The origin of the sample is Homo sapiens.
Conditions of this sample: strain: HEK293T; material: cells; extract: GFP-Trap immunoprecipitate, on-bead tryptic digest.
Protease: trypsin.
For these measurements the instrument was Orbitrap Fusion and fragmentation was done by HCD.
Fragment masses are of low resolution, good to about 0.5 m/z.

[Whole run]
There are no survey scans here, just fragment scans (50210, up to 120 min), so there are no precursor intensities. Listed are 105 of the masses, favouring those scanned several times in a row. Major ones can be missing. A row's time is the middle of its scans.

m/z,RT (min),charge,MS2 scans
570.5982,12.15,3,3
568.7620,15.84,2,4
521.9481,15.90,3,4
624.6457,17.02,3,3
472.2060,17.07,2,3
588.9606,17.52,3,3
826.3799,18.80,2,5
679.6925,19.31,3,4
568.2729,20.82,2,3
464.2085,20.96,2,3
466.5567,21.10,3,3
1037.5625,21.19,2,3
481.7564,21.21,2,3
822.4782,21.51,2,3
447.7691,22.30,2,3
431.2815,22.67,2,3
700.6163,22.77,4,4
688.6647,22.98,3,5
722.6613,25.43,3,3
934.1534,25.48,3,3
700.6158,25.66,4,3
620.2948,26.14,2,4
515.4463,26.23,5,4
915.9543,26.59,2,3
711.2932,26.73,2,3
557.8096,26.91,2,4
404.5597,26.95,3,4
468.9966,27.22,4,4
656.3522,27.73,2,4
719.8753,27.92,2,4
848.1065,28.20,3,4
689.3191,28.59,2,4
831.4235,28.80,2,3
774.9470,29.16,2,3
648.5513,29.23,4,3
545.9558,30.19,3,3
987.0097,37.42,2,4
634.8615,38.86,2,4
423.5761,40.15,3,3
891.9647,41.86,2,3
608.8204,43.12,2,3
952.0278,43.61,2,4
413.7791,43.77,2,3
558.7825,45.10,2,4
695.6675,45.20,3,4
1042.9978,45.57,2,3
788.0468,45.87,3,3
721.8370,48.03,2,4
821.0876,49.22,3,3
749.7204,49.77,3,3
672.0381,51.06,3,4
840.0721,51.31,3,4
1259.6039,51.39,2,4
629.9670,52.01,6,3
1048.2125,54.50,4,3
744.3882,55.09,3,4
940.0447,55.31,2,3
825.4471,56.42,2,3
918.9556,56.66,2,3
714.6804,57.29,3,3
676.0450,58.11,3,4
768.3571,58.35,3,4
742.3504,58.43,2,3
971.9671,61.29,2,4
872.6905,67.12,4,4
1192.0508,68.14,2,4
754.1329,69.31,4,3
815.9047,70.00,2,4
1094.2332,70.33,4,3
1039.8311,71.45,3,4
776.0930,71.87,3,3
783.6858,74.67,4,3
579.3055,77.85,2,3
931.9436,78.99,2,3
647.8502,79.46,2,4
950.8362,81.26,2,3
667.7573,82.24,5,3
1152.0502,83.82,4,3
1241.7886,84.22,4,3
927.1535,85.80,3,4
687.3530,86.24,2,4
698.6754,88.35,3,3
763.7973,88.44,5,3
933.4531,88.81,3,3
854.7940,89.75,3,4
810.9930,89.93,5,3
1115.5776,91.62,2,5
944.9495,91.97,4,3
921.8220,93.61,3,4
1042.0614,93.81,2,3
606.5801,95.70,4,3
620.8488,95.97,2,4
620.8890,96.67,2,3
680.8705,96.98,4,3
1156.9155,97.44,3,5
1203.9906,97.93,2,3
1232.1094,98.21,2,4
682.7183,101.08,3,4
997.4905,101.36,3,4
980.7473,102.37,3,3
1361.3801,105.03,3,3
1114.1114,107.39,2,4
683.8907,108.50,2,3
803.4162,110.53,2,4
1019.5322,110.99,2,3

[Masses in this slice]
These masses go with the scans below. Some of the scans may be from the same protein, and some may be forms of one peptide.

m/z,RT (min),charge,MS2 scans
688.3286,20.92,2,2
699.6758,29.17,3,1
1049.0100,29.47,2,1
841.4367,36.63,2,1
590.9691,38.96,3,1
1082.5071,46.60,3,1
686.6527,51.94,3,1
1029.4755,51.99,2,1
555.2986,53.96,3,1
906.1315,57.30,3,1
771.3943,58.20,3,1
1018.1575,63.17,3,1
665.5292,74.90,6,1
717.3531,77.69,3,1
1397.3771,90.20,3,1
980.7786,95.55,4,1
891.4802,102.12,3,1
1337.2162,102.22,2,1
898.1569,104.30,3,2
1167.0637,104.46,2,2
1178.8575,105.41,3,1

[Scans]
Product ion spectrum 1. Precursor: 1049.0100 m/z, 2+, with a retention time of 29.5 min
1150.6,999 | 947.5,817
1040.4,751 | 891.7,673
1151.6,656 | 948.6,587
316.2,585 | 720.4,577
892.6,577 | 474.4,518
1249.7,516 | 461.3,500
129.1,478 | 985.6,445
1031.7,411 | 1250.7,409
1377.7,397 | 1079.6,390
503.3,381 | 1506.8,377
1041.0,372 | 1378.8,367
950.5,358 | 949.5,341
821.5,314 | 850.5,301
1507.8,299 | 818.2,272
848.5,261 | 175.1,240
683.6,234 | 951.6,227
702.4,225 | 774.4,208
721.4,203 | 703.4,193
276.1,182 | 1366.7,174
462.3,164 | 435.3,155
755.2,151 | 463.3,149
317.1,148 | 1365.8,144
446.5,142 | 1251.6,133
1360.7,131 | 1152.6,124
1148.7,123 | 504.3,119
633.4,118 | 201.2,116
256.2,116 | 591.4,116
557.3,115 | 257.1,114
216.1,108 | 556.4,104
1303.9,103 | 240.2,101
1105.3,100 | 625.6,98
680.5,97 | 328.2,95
Candidate sequences:
1. SLDFKEQVAEETSGDSKAR (firm, 99%)
Protein: Replication factor C subunit 1 (RFC1, P35251)
Assigned peaks: 175.1 is y1 | 461.3 is y4 | 633.4 is y6 | 821.5 is y8 | 950.5 is y9 | 1079.6 is y10 | 1150.6 is y11 | 1249.7 is y12 | 625.6 is y12 2+ | 1377.7 is y13 | 1506.8 is y14 | 818.2 is y15 2+ | 891.7 is y16 2+ | 201.2 is b2 | 316.2 is b3 | 463.3 is b4 | 591.4 is b5 | 848.5 is b7 | 947.5 is b8 | 702.4 is b6-H2O | 435.3 is a4 | 680.5 is y13-H2O 2+ or b12-H2O 2+ | 720.4 is y7 or b6 | 1360.7 is b12-NH3 or y13-NH3 | 1040.4 is parent-H2O 2+ | 462.3 is y4 M+1 | 948.6 is b8 M+1 | 951.6 is y9 M+1 | 1151.6 is y11 M+1 | 1250.7 is y12 M+1 | 1378.8 is y13 M+1 | 1507.8 is y14 M+1

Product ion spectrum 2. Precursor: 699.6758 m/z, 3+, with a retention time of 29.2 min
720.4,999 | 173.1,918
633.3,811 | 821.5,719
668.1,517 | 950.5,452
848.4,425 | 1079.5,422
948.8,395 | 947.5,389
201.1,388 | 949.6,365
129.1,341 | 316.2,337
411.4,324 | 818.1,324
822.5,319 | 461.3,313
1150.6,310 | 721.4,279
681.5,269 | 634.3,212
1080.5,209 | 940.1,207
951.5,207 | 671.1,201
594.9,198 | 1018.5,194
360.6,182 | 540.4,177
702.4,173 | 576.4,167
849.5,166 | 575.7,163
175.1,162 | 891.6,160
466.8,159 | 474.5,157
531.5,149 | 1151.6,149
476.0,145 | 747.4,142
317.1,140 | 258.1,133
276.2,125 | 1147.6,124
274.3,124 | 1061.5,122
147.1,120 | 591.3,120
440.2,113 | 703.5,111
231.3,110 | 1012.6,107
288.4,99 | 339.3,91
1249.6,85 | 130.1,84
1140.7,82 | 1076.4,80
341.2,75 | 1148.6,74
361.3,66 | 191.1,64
Same neutral mass as scan 1, in a different charge state and at about the same time. Recurring here: scan 1's y6, y8, y9, y10, y11, y12, y15 2+ and y16 2+.
Candidate sequences:
1. SLDFKEQVAEETSGDSKAR (firm, 99%)
Protein: Replication factor C subunit 1 (RFC1, P35251)
Assigned peaks: 175.1 is y1 | 461.3 is y4 | 231.3 is y4 2+ | 576.4 is y5 | 633.3 is y6 | 821.5 is y8 | 411.4 is y8 2+ | 950.5 is y9 | 476.0 is y9 2+ | 1079.5 is y10 | 540.4 is y10 2+ | 1150.6 is y11 | 575.7 is y11 2+ | 1249.6 is y12 | 818.1 is y15 2+ | 891.6 is y16 2+ | 594.9 is y16 3+ | 948.8 is y17 2+ | 671.1 is y18 3+ | 201.1 is b2 | 316.2 is b3 | 591.3 is b5 | 848.4 is b7 | 947.5 is b8 | 474.5 is b8 2+ | 1018.5 is b9 | 1147.6 is b10 | 466.8 is y9-H2O 2+ | 1061.5 is y10-H2O | 531.5 is y10-H2O 2+ | 940.1 is y17-H2O 2+ | 173.1 is a2 | 702.4 is b6-H2O or y7-H2O | 720.4 is y7 or b6 | 634.3 is y6 M+1 | 822.5 is y8 M+1 | 849.5 is b7 M+1 | 951.5 is y9 M+1 | 1080.5 is y10 M+1 | 1148.6 is b10 M+1 | 1151.6 is y11 M+1

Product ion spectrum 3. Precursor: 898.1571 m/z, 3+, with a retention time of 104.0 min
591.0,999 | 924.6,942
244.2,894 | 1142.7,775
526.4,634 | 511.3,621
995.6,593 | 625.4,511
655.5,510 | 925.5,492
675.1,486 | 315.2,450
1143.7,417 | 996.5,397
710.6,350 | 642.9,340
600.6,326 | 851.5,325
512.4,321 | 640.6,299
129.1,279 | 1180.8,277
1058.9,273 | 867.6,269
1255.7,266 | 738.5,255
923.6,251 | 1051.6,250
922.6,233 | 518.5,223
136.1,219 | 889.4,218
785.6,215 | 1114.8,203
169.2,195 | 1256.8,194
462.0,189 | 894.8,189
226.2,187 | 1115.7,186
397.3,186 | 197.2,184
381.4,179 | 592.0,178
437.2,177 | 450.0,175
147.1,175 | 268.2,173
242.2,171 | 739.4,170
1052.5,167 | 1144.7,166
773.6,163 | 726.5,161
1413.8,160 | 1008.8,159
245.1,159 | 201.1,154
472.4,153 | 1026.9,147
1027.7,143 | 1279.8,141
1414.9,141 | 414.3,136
Candidate sequences:
1. LQAKDVPVAEEVSALFAGELNPVAPK (firm, 99%)
Protein: AP-3 complex subunit delta-1 (AP3D1, O14617)
Assigned peaks: 147.1 is y1 | 244.2 is y2 | 315.2 is y3 | 414.3 is y4 | 511.3 is y5 | 625.4 is y6 | 738.5 is y7 | 867.6 is y8 | 924.6 is y9 | 995.6 is y10 | 1142.7 is y11 | 1255.7 is y12 | 1413.8 is y14 | 242.2 is b2 | 655.5 is b6 | 851.5 is b8 | 922.6 is b9 | 462.0 is b9 2+ | 1051.6 is b10 | 526.4 is b10 2+ | 591.0 is b11 2+ | 1279.8 is b12 | 640.6 is b12 2+ | 129.1 is y1-H2O | 226.2 is y2-H2O | 397.3 is y4-NH3 | 675.1 is b13-H2O 2+ | 710.6 is b14-H2O 2+ | 1180.8 is b11 or b23-H2O 2+ | 925.5 is y9 M+1 | 996.5 is y10 M+1 | 1052.5 is b10 M+1 | 1143.7 is y11 M+1 | 1256.8 is y12 M+1 | 1414.9 is y14 M+1

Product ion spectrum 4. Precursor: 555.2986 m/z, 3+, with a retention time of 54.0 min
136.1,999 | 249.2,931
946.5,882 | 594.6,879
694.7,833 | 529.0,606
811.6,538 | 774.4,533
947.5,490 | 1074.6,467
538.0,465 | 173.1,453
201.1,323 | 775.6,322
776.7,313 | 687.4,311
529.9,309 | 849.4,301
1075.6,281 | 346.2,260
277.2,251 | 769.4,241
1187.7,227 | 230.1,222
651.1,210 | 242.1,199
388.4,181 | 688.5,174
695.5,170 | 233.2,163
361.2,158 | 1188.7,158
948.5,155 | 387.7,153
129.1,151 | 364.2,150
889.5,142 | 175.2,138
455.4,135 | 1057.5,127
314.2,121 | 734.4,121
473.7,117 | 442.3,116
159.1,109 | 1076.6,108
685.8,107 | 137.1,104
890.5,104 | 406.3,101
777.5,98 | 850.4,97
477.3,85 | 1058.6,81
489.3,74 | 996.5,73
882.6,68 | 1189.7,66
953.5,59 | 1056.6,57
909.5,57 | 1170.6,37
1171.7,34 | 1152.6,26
Candidate sequences:
1. LYSILQGDSPTKWR (firm, 99%)
Protein: U2 snRNP-associated SURP motif-containing protein (U2SURP, O15042)
Assigned peaks: 175.2 is y1 | 361.2 is y2 | 489.3 is y3 | 687.4 is y5 | 774.4 is y6 | 889.5 is y7 | 946.5 is y8 | 473.7 is y8 2+ | 1187.7 is y10 | 594.6 is y10 2+ | 651.1 is y11 2+ | 694.7 is y12 2+ | 277.2 is b2 | 364.2 is b3 | 477.3 is b4 | 388.4 is b7 2+ | 1170.6 is y10-NH3 | 346.2 is b3-H2O | 249.2 is a2 | 529.0 is b10-H2O 2+ or y9-H2O 2+ | 538.0 is y9 2+ or b10 2+ | 1057.5 is y9-NH3 or b10-NH3 | 1074.6 is y9 or b10 | 136.1 is immonium Y | 159.1 is immonium W | 688.5 is y5 M+1 | 775.6 is y6 M+1 | 947.5 is y8 M+1 | 1171.7 is y10-NH3 M+1 | 1188.7 is y10 M+1

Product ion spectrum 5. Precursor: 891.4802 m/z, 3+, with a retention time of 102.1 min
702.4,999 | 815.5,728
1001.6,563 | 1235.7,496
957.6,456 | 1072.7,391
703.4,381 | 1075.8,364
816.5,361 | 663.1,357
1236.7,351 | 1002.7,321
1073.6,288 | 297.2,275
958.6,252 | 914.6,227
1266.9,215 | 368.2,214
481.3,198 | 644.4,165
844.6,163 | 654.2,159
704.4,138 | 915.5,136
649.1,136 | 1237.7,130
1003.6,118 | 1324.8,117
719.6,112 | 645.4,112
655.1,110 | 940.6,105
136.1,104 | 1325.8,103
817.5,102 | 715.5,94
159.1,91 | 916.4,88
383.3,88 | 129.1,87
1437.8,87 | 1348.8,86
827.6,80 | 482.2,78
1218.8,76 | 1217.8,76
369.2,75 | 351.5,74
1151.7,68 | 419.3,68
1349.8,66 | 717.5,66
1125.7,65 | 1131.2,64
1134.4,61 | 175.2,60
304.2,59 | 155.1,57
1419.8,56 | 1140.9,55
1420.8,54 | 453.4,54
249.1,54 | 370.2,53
Candidate sequences:
1. SKQNWSLLPAQAIYASVLPGELMR (firm, 99%)
Protein: Replication factor C subunit 1 (RFC1, P35251)
Assigned peaks: 175.2 is y1 | 419.3 is y3 | 702.4 is y6 | 815.5 is y7 | 914.6 is y8 | 1001.6 is y9 | 1072.7 is y10 | 1235.7 is y11 | 1348.8 is y12 | 644.4 is b5 | 957.6 is b8 | 1125.7 is b10 | 1324.8 is b12 | 663.1 is b12 2+ | 1437.8 is b13 | 719.6 is b13 2+ | 1217.8 is y11-H2O | 1218.8 is y11-NH3 | 940.6 is b8-NH3 | 654.2 is b12-H2O 2+ | 136.1 is immonium Y | 159.1 is immonium W | 703.4 is y6 M+1 | 816.5 is y7 M+1 | 915.5 is y8 M+1 | 958.6 is b8 M+1 | 1002.7 is y9 M+1 | 1073.6 is y10 M+1 | 1236.7 is y11 M+1 | 1325.8 is b12 M+1 | 1349.8 is y12 M+1

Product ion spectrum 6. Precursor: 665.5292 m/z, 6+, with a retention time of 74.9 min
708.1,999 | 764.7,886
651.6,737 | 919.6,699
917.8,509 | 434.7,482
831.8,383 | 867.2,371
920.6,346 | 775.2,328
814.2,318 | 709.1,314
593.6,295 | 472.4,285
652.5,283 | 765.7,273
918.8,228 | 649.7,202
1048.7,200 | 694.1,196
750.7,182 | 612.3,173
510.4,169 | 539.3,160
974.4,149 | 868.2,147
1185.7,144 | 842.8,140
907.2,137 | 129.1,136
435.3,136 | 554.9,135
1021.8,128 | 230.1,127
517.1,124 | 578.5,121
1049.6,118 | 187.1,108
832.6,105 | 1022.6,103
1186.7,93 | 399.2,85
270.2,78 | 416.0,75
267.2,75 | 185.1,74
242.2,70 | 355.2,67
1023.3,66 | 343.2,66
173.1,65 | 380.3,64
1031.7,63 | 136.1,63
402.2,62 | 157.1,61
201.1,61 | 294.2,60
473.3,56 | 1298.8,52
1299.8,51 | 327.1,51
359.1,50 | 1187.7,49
Candidate sequences:
1. TKELPHLRNPDILVGENDLTALSYLHEPAVLHNLR (firm, 99%)
Protein: Unconventional myosin-Va (MYO5A, Q9Y4I1)
Assigned peaks: 402.2 is y3 | 539.3 is y4 | 327.1 is y5 2+ | 919.6 is y8 | 1048.7 is y9 | 1185.7 is y10 | 593.6 is y10 2+ | 1298.8 is y11 | 775.2 is y13 2+ | 831.8 is y14 2+ | 867.2 is y15 2+ | 917.8 is y16 2+ | 974.4 is y17 2+ | 230.1 is b2 | 359.1 is b3 | 472.4 is b4 | 651.6 is b11 2+ | 708.1 is b12 2+ | 764.7 is b13 2+ | 842.8 is b15 2+ | 907.2 is b16 2+ | 1021.8 is b18 2+ | 157.1 is y1-H2O | 814.2 is b14 2+ or b22 3+ | 136.1 is immonium Y | 473.3 is b4 M+1 | 920.6 is y8 M+1 | 1049.6 is y9 M+1 | 1299.8 is y11 M+1

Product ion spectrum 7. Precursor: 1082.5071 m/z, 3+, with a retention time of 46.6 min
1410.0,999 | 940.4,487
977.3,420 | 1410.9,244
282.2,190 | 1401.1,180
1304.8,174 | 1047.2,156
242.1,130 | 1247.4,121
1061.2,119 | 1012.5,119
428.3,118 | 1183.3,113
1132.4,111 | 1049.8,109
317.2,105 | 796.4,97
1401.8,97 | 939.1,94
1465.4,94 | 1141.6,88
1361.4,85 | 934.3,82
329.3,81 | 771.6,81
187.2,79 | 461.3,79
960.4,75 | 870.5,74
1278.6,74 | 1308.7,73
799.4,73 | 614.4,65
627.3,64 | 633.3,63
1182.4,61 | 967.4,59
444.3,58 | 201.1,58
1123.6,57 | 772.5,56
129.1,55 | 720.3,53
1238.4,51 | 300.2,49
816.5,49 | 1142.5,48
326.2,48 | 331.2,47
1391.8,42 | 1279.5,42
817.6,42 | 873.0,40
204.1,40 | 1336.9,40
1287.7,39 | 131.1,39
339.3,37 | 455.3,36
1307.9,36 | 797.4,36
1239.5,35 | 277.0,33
Candidate sequences:
1. VSIQPLDETAVTDKENNLHESEYGDQEGK (firm, 99%)
Protein: Exonuclease 1 (EXO1, Q9UQ84)
Assigned peaks: 204.1 is y2 | 461.3 is y4 | 633.3 is y6 | 317.2 is y6 2+ | 796.4 is y7 | 1012.5 is y9 | 1141.6 is y10 | 1278.6 is y11 | 1391.8 is y12 | 939.1 is y16 2+ | 1047.2 is y18 2+ | 1132.4 is y20 2+ | 1182.4 is y21 2+ | 1247.4 is y22 2+ | 1304.8 is y23 2+ | 1361.4 is y24 2+ | 1410.0 is y25 2+ | 940.4 is y25 3+ | 1049.8 is y28 3+ | 300.2 is b3 | 428.3 is b4 | 129.1 is y1-H2O | 444.3 is y4-NH3 | 934.3 is y25-H2O 3+ | 282.2 is b3-H2O | 1401.1 is y25-H2O 2+ or y25-NH3 2+ | 797.4 is y7 M+1 | 1142.5 is y10 M+1 | 1279.5 is y11 M+1

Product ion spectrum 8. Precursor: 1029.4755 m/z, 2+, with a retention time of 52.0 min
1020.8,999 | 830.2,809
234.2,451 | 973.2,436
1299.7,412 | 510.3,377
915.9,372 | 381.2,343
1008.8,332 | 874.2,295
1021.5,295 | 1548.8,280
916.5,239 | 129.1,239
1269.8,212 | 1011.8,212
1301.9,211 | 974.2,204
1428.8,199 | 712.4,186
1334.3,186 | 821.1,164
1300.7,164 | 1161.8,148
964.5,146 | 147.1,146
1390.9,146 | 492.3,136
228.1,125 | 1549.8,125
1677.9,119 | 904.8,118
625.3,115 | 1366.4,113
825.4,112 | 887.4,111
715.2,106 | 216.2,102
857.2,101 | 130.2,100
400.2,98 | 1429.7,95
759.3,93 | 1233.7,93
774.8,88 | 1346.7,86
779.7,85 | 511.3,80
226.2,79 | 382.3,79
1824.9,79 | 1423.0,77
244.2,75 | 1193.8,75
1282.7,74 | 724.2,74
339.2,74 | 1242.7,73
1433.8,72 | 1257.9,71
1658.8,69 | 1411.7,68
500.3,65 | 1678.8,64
Candidate sequences:
1. LNGDTEEGFNRLSDEFSK (firm, 99%)
Protein: ATP-dependent RNA helicase DDX50 (DDX50, Q9BQ39)
Assigned peaks: 147.1 is y1 | 234.2 is y2 | 381.2 is y3 | 510.3 is y4 | 625.3 is y5 | 712.4 is y6 | 825.4 is y7 | 1242.7 is y10 | 1299.7 is y11 | 1428.8 is y12 | 715.2 is y12 2+ | 779.7 is y13 2+ | 1658.8 is y14 | 830.2 is y14 2+ | 887.4 is y15 2+ | 915.9 is y16 2+ | 973.2 is y17 2+ | 228.1 is b2 | 400.2 is b4 | 759.3 is b7 | 1233.7 is b11 | 1346.7 is b12 | 1433.8 is b13 | 1548.8 is b14 | 1677.9 is b15 | 1824.9 is b16 | 129.1 is y1-H2O | 216.2 is y2-H2O | 492.3 is y4-H2O | 964.5 is y8-NH3 | 1282.7 is y11-NH3 | 1411.7 is y12-NH3 | 821.1 is y14-H2O 2+ | 1020.8 is parent-H2O 2+ | 511.3 is y4 M+1 | 1300.7 is y11 M+1 | 1429.7 is y12 M+1 | 1549.8 is b14 M+1 | 1678.8 is b15 M+1

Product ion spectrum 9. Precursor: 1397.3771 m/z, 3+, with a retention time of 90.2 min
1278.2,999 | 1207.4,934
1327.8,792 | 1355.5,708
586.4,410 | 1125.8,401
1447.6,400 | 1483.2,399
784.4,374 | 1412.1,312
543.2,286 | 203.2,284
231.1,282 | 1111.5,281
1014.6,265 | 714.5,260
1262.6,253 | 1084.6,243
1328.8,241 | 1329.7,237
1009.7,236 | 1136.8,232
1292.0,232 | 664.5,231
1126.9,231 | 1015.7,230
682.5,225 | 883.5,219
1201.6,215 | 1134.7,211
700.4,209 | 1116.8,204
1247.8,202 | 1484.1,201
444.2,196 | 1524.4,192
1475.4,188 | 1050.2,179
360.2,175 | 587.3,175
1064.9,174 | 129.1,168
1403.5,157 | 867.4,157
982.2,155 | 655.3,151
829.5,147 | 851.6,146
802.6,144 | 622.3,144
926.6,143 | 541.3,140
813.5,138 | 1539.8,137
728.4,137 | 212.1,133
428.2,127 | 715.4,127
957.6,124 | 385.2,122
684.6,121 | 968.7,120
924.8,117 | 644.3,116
Candidate sequences:
1. VMEPDPNSENIAAISQSSVGSDLFVFKPSEPRPLYIQK (good, 90%)
Protein: WD repeat-containing protein 75 (WDR75, Q8IWA0)
Assigned peaks: 664.5 is y5 | 1014.6 is y8 | 1327.8 is y11 | 851.6 is y14 2+ | 1111.5 is y19 2+ | 1247.8 is y22 2+ | 1355.5 is y24 2+ | 1412.1 is y25 2+ | 1447.6 is y26 2+ | 1483.2 is y27 2+ | 1539.8 is y28 2+ | 1064.9 is y29 3+ | 1136.8 is y31 3+ | 1207.4 is y33 3+ | 231.1 is b2 | 360.2 is b3 | 1524.4 is b29 2+ | 129.1 is y1-H2O | 1125.8 is y9-H2O | 203.2 is a2 | 1126.9 is y9-H2O M+1 | 1328.8 is y11 M+1

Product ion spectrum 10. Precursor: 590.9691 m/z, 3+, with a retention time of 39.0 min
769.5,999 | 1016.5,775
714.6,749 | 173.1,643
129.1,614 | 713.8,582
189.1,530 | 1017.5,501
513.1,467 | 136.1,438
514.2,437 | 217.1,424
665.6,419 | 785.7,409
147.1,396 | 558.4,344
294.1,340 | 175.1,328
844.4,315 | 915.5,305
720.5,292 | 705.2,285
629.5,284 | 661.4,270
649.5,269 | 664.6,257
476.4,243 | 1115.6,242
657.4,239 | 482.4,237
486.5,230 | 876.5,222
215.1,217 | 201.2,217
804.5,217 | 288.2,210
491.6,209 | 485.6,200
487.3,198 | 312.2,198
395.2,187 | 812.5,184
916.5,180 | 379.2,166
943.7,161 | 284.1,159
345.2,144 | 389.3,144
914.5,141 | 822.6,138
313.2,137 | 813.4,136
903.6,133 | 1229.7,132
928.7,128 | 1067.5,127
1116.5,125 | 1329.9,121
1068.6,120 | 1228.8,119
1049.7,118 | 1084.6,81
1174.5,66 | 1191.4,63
Candidate sequences:
1. SEQPTLVTASKDGYFK (firm, 99%)
Protein: WD repeat-containing protein 75 (WDR75, Q8IWA0)
Assigned peaks: 147.1 is y1 | 294.1 is y2 | 379.2 is y6 2+ | 844.4 is y7 | 915.5 is y8 | 1016.5 is y9 | 1115.6 is y10 | 558.4 is y10 2+ | 1228.8 is y11 | 665.6 is y12 2+ | 713.8 is y13 2+ | 476.4 is y13 3+ | 217.1 is b2 | 345.2 is b3 | 173.1 is b3 2+ | 629.5 is b12 2+ | 129.1 is y1-H2O | 189.1 is a2 | 136.1 is immonium Y | 916.5 is y8 M+1 | 1017.5 is y9 M+1 | 1116.5 is y10 M+1

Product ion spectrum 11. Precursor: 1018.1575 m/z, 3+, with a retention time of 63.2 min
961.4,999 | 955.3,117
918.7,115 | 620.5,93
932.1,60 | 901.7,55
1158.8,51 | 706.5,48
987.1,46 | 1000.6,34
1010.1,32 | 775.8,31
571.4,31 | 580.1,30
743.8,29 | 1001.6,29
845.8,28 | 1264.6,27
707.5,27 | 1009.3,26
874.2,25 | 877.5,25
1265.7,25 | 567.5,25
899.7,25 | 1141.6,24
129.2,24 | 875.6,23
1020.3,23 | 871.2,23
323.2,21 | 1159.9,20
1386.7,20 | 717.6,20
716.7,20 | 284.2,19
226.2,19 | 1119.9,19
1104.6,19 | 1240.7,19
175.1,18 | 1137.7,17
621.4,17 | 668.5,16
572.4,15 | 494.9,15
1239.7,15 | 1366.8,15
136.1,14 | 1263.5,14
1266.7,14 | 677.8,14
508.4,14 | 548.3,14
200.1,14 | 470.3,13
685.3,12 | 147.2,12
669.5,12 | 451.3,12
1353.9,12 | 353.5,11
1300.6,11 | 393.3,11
Candidate sequences: none found

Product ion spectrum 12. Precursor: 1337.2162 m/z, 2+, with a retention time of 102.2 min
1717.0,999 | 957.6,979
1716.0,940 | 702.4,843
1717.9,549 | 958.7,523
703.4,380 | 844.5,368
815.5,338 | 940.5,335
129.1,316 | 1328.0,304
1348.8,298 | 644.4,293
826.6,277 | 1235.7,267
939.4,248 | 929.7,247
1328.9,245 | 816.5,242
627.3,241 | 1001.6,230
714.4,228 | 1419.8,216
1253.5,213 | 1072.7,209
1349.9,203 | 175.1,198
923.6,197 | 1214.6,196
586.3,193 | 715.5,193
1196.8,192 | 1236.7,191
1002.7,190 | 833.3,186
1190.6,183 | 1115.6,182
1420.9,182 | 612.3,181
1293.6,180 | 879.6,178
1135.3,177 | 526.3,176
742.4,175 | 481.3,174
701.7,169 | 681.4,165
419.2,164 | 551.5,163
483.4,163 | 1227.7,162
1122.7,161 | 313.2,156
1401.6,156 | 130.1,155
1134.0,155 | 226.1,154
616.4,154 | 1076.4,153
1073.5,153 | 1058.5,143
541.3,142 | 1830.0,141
Candidate sequences:
1. SKQNWSLLPAQAIYASVLPGELMR at M+1 (firm, 99%)
Protein: Replication factor C subunit 1 (RFC1, P35251)
Assigned peaks: 175.1 is y1 | 419.2 is y3 | 702.4 is y6 | 815.5 is y7 | 1001.6 is y9 | 1072.7 is y10 | 1348.8 is y12 | 1419.8 is y13 | 1716.0 is y16 | 1293.6 is y23 2+ | 644.4 is b5 | 844.5 is b7 | 957.6 is b8 | 627.3 is b5-NH3 | 714.4 is b6-NH3 | 826.6 is b7-H2O | 940.5 is b8-NH3 | 616.4 is a5 | 1830.0 is a17 | 929.7 is b17 2+ or a8 | 1235.7 is y11 or b11-H2O | 1328.0 is parent-H2O 2+ | 703.4 is y6 M+1 | 958.7 is b8 M+1 | 1073.5 is y10 M+1 | 1349.9 is y12 M+1 | 1420.9 is y13 M+1 | 1717.0 is y16 M+1

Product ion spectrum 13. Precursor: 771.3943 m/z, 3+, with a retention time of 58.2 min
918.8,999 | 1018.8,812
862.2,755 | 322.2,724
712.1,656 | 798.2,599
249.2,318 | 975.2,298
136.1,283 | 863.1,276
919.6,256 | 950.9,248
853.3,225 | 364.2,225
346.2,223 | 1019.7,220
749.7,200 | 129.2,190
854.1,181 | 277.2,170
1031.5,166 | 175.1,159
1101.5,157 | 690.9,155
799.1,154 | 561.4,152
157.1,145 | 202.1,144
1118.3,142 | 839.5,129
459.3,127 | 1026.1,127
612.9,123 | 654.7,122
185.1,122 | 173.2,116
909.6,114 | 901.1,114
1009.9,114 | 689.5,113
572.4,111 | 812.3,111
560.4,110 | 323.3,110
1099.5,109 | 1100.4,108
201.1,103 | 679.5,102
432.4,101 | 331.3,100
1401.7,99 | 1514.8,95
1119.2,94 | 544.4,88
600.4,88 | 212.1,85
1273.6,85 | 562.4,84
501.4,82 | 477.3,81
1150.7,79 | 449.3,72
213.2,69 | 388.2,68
Relative to scan 4, the neutral mass is about 648.29 Da heavier. The peaks in common include scan 4's b2, b3, b4, b7 2+ and y1. Moved by the same mass, divided by the ion's charge: that scan's y8 2+ to 798.2 (y13 2+ here), y10 2+ to 918.8 (y15 2+ here), y11 2+ to 975.2 (y16 2+ here), y12 2+ to 1018.8 (y17 2+ here).
Candidate sequences:
1. LYSILQGDSPTKWRTEDFR (firm, 99%)
Protein: U2 snRNP-associated SURP motif-containing protein (U2SURP, O15042)
Assigned peaks: 175.1 is y1 | 322.2 is y2 | 712.1 is y11 2+ | 798.2 is y13 2+ | 862.2 is y14 2+ | 918.8 is y15 2+ | 612.9 is y15 3+ | 975.2 is y16 2+ | 1018.8 is y17 2+ | 679.5 is y17 3+ | 277.2 is b2 | 364.2 is b3 | 477.3 is b4 | 388.2 is b7 2+ | 157.1 is y1-H2O | 909.6 is y15-H2O 2+ | 346.2 is b3-H2O | 459.3 is b4-H2O | 572.4 is b5-H2O | 249.2 is a2 | 449.3 is a4 | 136.1 is immonium Y

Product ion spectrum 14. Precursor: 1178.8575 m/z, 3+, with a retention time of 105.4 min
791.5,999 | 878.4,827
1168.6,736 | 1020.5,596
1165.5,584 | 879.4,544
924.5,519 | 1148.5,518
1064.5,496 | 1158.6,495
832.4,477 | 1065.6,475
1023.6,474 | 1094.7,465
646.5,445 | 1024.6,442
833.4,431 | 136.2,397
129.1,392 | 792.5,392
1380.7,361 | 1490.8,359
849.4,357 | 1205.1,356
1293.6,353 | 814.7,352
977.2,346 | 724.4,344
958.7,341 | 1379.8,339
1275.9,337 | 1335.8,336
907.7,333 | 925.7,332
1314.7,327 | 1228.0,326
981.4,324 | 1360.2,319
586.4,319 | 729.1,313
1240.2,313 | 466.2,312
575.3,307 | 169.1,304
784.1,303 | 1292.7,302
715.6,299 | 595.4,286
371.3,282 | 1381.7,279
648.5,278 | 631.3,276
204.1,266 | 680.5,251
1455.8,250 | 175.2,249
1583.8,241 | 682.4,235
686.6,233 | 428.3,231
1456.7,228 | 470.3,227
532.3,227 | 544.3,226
Candidate sequences:
1. DGRVFAWGMGTNYQLGTGQDEDAWSPVEMMGK at M+1 (good, 85%)
Protein: Regulator of chromosome condensation (RCC1, P18754)
Assigned peaks: 204.1 is y2 | 466.2 is y4 | 595.4 is y5 | 791.5 is y7 | 878.4 is y8 | 1064.5 is y9 | 1379.8 is y12 | 428.3 is b4 | 575.3 is b5 | 646.5 is b6 | 832.4 is b7 | 1292.7 is b12 | 1455.8 is b13 | 1583.8 is b14 | 129.1 is y1-H2O | 1020.5 is b9 or b19 2+ | 136.2 is immonium Y | 792.5 is y7 M+1 | 879.4 is y8 M+1 | 1380.7 is y12 M+1 | 1456.7 is b13 M+1

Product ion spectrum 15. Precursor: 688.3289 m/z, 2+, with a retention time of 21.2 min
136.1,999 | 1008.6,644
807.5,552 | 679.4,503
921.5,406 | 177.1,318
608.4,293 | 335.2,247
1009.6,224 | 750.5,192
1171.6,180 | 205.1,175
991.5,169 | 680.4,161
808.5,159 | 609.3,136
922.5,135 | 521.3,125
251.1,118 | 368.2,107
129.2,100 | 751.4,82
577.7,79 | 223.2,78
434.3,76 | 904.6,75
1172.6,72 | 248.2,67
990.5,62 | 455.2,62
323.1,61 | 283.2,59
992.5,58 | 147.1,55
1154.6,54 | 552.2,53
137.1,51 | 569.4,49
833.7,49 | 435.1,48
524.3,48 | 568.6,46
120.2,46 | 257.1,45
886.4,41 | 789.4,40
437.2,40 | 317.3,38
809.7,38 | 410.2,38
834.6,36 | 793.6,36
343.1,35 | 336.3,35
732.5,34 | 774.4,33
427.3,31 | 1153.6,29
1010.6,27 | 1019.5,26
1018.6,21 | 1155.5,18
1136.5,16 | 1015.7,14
Candidate sequences:
1. GFYSNGAASSVSTK (firm, 99%)
Protein: Replication factor C subunit 1 (RFC1, P35251)
Assigned peaks: 147.1 is y1 | 248.2 is y2 | 335.2 is y3 | 434.3 is y4 | 521.3 is y5 | 608.4 is y6 | 750.5 is y8 | 807.5 is y9 | 921.5 is y10 | 1008.6 is y11 | 1171.6 is y12 | 205.1 is b2 | 368.2 is b3 | 455.2 is b4 | 569.4 is b5 | 129.2 is y1-H2O | 317.3 is y3-H2O | 732.5 is y8-H2O | 789.4 is y9-H2O | 904.6 is y10-NH3 | 990.5 is y11-H2O | 991.5 is y11-NH3 | 1153.6 is y12-H2O | 1154.6 is y12-NH3 | 437.2 is b4-H2O | 552.2 is b5-NH3 | 177.1 is a2 | 427.3 is a4 | 120.2 is immonium F | 136.1 is immonium Y | 751.4 is y8 M+1 | 808.5 is y9 M+1 | 922.5 is y10 M+1 | 992.5 is y11-NH3 M+1 | 1009.6 is y11 M+1 | 1155.5 is y12-NH3 M+1 | 1172.6 is y12 M+1

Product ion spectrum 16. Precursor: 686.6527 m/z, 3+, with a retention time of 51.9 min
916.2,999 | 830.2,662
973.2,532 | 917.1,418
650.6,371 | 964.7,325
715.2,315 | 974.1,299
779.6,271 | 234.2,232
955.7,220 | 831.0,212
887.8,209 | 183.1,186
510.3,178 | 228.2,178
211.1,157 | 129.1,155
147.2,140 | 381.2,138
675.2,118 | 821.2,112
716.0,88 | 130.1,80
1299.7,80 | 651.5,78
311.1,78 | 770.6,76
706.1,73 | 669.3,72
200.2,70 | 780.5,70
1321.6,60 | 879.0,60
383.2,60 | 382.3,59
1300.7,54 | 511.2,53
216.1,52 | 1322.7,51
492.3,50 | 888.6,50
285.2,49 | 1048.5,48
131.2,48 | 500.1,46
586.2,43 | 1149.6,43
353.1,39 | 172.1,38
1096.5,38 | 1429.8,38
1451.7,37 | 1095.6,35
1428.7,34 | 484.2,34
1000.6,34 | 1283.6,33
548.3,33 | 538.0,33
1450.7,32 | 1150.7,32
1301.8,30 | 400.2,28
The same neutral mass as scan 8, at another charge and at about the same time. Recurring here: scan 8's y11, y12, y12 2+, y13 2+, y14 2+, y15 2+, y16 2+ and y17 2+.
Candidate sequences:
1. LNGDTEEGFNRLSDEFSK (firm, 99%)
Protein: ATP-dependent RNA helicase DDX50 (DDX50, Q9BQ39)
Assigned peaks: 147.2 is y1 | 234.2 is y2 | 381.2 is y3 | 510.3 is y4 | 1095.6 is y9 | 548.3 is y9 2+ | 1299.7 is y11 | 650.6 is y11 2+ | 1428.7 is y12 | 715.2 is y12 2+ | 779.6 is y13 2+ | 830.2 is y14 2+ | 887.8 is y15 2+ | 916.2 is y16 2+ | 973.2 is y17 2+ | 228.2 is b2 | 285.2 is b3 | 400.2 is b4 | 129.1 is y1-H2O | 216.1 is y2-H2O | 492.3 is y4-H2O | 211.1 is b2-NH3 | 383.2 is b4-NH3 | 484.2 is b5-NH3 | 200.2 is a2 | 821.2 is y14-H2O 2+ or y14-NH3 2+ | 511.2 is y4 M+1 | 1300.7 is y11 M+1 | 1429.8 is y12 M+1

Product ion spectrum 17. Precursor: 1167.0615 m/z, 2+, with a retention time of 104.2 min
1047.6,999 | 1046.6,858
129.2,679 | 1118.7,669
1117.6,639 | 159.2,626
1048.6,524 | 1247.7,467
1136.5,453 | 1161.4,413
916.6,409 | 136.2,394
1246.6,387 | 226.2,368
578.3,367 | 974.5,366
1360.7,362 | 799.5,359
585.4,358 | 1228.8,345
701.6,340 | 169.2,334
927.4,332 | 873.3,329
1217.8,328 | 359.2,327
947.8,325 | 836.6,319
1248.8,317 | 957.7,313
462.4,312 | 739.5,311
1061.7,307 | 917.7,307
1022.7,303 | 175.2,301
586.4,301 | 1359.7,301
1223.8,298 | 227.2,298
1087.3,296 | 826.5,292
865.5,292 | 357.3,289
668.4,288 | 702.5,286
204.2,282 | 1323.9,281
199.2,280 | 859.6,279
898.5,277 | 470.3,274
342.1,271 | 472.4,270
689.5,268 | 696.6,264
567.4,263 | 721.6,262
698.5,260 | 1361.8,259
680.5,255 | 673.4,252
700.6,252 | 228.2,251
Candidate sequences:
1. LLWGDIM[Oxidation]ELEAPLEESESQK (firm, 99%)
Protein: ATP-dependent RNA helicase DDX50 (DDX50, Q9BQ39)
Assigned peaks: 578.3 is y5 | 836.6 is y7 | 1046.6 is y9 | 1117.6 is y10 | 1246.6 is y11 | 1359.7 is y12 | 470.3 is b4 | 585.4 is b5 | 698.5 is b6 | 974.5 is b8 | 129.2 is y1-H2O | 689.5 is y6-H2O | 567.4 is b5-H2O | 199.2 is a2 | 680.5 is b6-H2O or y12 2+ | 159.2 is immonium W

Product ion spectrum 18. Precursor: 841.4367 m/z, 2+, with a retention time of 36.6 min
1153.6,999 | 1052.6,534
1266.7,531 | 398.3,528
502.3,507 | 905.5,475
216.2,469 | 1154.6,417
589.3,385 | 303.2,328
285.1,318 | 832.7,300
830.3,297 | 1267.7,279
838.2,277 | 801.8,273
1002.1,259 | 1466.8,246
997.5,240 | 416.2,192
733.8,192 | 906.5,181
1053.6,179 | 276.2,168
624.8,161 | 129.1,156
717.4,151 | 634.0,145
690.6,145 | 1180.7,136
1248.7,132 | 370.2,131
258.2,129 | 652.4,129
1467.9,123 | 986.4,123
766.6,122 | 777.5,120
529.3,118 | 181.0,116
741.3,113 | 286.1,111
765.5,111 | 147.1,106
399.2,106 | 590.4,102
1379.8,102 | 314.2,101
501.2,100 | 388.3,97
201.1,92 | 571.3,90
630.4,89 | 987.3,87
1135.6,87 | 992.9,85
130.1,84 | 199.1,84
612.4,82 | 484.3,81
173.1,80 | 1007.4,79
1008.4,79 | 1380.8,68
Candidate sequences:
1. SQSLLTFSTKSPEEK (firm, 99%)
Protein: WD repeat-containing protein 75 (WDR75, Q8IWA0)
Assigned peaks: 147.1 is y1 | 276.2 is y2 | 502.3 is y4 | 589.3 is y5 | 717.4 is y6 | 905.5 is y8 | 1052.6 is y9 | 1153.6 is y10 | 1266.7 is y11 | 634.0 is y11 2+ | 1379.8 is y12 | 690.6 is y12 2+ | 1466.8 is y13 | 216.2 is b2 | 303.2 is b3 | 416.2 is b4 | 529.3 is b5 | 630.4 is b6 | 777.5 is b7 | 1180.7 is b11 | 129.1 is y1-H2O | 258.2 is y2-H2O | 484.3 is y4-H2O | 571.3 is y5-H2O | 1135.6 is y10-H2O | 1248.7 is y11-H2O | 199.1 is b2-NH3 | 285.1 is b3-H2O | 398.3 is b4-H2O | 612.4 is b6-H2O | 388.3 is a4 or y3-NH3 | 832.7 is parent-H2O 2+ | 590.4 is y5 M+1 | 906.5 is y8 M+1 | 1053.6 is y9 M+1 | 1154.6 is y10 M+1 | 1267.7 is y11 M+1 | 1380.8 is y12 M+1 | 1467.9 is y13 M+1

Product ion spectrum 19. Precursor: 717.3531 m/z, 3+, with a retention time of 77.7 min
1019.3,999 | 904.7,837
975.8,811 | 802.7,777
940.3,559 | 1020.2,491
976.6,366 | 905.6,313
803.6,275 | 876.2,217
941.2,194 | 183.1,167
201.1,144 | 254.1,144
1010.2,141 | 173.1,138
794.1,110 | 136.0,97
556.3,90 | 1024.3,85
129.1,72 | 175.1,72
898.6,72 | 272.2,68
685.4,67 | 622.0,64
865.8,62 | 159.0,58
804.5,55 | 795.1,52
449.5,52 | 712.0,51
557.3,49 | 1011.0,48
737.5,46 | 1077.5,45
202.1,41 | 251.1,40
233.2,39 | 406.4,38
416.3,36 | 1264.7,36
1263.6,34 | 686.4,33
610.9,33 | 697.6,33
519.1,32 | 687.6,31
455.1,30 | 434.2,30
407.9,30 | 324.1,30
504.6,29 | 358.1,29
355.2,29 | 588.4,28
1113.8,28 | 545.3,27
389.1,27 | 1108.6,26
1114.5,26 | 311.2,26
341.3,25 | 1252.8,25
Candidate sequences:
1. ISAAGFPSRWTYQEFFSR (firm, 99%)
Protein: Unconventional myosin-Va (MYO5A, Q9Y4I1)
Assigned peaks: 175.1 is y1 | 556.3 is y4 | 685.4 is y5 | 1077.5 is y8 | 1263.6 is y9 | 802.7 is y12 2+ | 876.2 is y13 2+ | 904.7 is y14 2+ | 940.3 is y15 2+ | 975.8 is y16 2+ | 1019.3 is y17 2+ | 201.1 is b2 | 272.2 is b3 | 1010.2 is y17-H2O 2+ | 183.1 is b2-H2O | 254.1 is b3-H2O | 173.1 is a2 | 136.0 is immonium Y | 686.4 is y5 M+1

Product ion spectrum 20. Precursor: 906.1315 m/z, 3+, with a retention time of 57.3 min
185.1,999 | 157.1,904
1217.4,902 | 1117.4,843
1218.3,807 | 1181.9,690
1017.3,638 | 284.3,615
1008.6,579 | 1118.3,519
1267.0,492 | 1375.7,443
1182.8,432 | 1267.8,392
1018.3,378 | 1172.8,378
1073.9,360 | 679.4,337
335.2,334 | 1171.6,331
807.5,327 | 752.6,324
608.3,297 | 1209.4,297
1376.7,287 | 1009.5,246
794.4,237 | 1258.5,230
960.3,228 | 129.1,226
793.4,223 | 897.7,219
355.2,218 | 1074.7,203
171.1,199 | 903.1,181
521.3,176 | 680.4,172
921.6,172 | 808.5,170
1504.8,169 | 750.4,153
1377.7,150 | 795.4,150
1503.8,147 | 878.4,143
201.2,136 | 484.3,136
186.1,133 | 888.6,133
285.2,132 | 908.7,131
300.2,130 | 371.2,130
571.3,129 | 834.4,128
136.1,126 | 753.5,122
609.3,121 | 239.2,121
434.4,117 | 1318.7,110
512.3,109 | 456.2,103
Compared with scan 15, this peptide measures about 1340.73 Da heavier. The peaks in common include that scan's y4, y5, y6, y8, y9, y10, y11 and y12.
Candidate sequences:
1. AIVAESLNNTSIKGFYSNGAASSVSTK (firm, 99%)
Protein: Replication factor C subunit 1 (RFC1, P35251)
Assigned peaks: 335.2 is y3 | 434.4 is y4 | 521.3 is y5 | 608.3 is y6 | 679.4 is y7 | 750.4 is y8 | 807.5 is y9 | 921.6 is y10 | 1008.6 is y11 | 1171.6 is y12 | 1318.7 is y13 | 1375.7 is y14 | 1503.8 is y15 | 752.6 is y15 2+ | 903.1 is y18 2+ | 960.3 is y19 2+ | 1017.3 is y20 2+ | 1073.9 is y21 2+ | 1117.4 is y22 2+ | 1181.9 is y23 2+ | 1217.4 is y24 2+ | 1267.0 is y25 2+ | 185.1 is b2 | 284.3 is b3 | 355.2 is b4 | 484.3 is b5 | 571.3 is b6 | 129.1 is y1-H2O | 157.1 is a2 | 136.1 is immonium Y | 609.3 is y6 M+1 | 680.4 is y7 M+1 | 808.5 is y9 M+1 | 1009.5 is y11 M+1 | 1376.7 is y14 M+1 | 1504.8 is y15 M+1

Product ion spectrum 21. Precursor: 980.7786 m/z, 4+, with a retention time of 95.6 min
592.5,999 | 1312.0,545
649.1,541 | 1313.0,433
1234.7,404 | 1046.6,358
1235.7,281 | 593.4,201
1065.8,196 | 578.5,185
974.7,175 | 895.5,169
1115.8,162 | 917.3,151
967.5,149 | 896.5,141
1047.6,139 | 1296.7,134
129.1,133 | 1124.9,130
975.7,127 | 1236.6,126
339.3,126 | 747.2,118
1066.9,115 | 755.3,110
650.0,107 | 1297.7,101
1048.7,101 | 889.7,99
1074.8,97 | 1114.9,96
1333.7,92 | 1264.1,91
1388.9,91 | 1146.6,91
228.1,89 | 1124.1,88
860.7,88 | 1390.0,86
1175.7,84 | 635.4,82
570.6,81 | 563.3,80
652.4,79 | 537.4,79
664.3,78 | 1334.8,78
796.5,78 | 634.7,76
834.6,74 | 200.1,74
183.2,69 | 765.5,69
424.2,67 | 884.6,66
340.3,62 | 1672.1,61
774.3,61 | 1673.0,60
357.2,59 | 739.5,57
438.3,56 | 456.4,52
Candidate sequences:
1. RYQDTPGVEHIPVVQIDLSVPLKVPGLPMSDQYVK at M+2 (firm, 98%)
Protein: AP-3 complex subunit delta-1 (AP3D1, O14617)
Assigned peaks: 537.4 is y4 | 652.4 is y5 | 739.5 is y6 | 967.5 is y8 | 1234.7 is y11 | 1333.7 is y12 | 1672.1 is y15 | 1312.0 is y24 2+ | 563.3 is b4 | 664.3 is b5 | 1046.6 is b9 | 592.5 is b10 2+ | 1296.7 is b11 | 649.1 is b11 2+ | 747.2 is b13 2+ | 796.5 is b14 2+ | 860.7 is b15 2+ | 917.3 is b16 2+ | 974.7 is b17 2+ | 1074.8 is b19 2+ | 1124.1 is b20 2+ | 895.5 is b24 3+ | 228.1 is y2-H2O | 635.4 is y5-NH3 | 1065.8 is b19-H2O 2+ | 129.1 is a1 or y1-H2O | 1047.6 is b9 M+1 | 1235.7 is y11 M+1 | 1297.7 is b11 M+1 | 1334.8 is y12 M+1 | 1673.0 is y15 M+1

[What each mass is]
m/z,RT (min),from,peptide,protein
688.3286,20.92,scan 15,GFYSNGAASSVSTK,RFC1
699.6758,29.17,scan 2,SLDFKEQVAEETSGDSKAR,RFC1
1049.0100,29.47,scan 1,SLDFKEQVAEETSGDSKAR,RFC1
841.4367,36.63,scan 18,SQSLLTFSTKSPEEK,WDR75
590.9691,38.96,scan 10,SEQPTLVTASKDGYFK,WDR75
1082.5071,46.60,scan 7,VSIQPLDETAVTDKENNLHESEYGDQEGK,EXO1
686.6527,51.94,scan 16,LNGDTEEGFNRLSDEFSK,DDX50
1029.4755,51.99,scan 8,LNGDTEEGFNRLSDEFSK,DDX50
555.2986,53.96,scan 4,LYSILQGDSPTKWR,U2SURP
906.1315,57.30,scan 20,AIVAESLNNTSIKGFYSNGAASSVSTK,RFC1
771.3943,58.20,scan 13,LYSILQGDSPTKWRTEDFR,U2SURP
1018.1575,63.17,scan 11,unassigned,-
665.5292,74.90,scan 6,TKELPHLRNPDILVGENDLTALSYLHEPAVLHNLR,MYO5A
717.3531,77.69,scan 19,ISAAGFPSRWTYQEFFSR,MYO5A
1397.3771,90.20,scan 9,VMEPDPNSENIAAISQSSVGSDLFVFKPSEPRPLYIQK,WDR75
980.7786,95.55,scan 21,RYQDTPGVEHIPVVQIDLSVPLKVPGLPMSDQYVK at M+2,AP3D1
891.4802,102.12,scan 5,SKQNWSLLPAQAIYASVLPGELMR,RFC1
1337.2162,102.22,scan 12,SKQNWSLLPAQAIYASVLPGELMR at M+1,RFC1
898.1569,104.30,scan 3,LQAKDVPVAEEVSALFAGELNPVAPK,AP3D1
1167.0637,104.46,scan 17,LLWGDIM[Oxidation]ELEAPLEESESQK,DDX50
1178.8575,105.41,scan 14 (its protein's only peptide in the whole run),DGRVFAWGMGTNYQLGTGQDEDAWSPVEMMGK at M+1,RCC1 (rests on one peptide)

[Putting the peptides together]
- Scans 1, 2, 5, 12, 15 and 20: 4 peptides of Replication factor C subunit 1 (RFC1, P35251). These scans cover residues 552-570, 688-714 and 927-950 of its 1148 residues.
- Scans 3 and 21: 2 peptides of AP-3 complex subunit delta-1 (AP3D1, O14617). These scans cover residues 585-610 and 692-726 of its 1153 residues.
- Scans 4 and 13: 2 peptides of U2 snRNP-associated SURP motif-containing protein (U2SURP, O15042). These scans cover residues 477-495 of its 1029 residues.
- Scans 6 and 19: 2 peptides of Unconventional myosin-Va (MYO5A, Q9Y4I1). These scans cover residues 56-90 and 692-709 of its 1855 residues.
- Scans 8, 16 and 17: 2 peptides of ATP-dependent RNA helicase DDX50 (DDX50, Q9BQ39). These scans cover residues 5-24 and 70-87 of its 737 residues.
- Scans 9, 10 and 18: 3 peptides of WD repeat-containing protein 75 (WDR75, Q8IWA0). These scans cover residues 456-471, 585-622 and 662-676 of its 830 residues.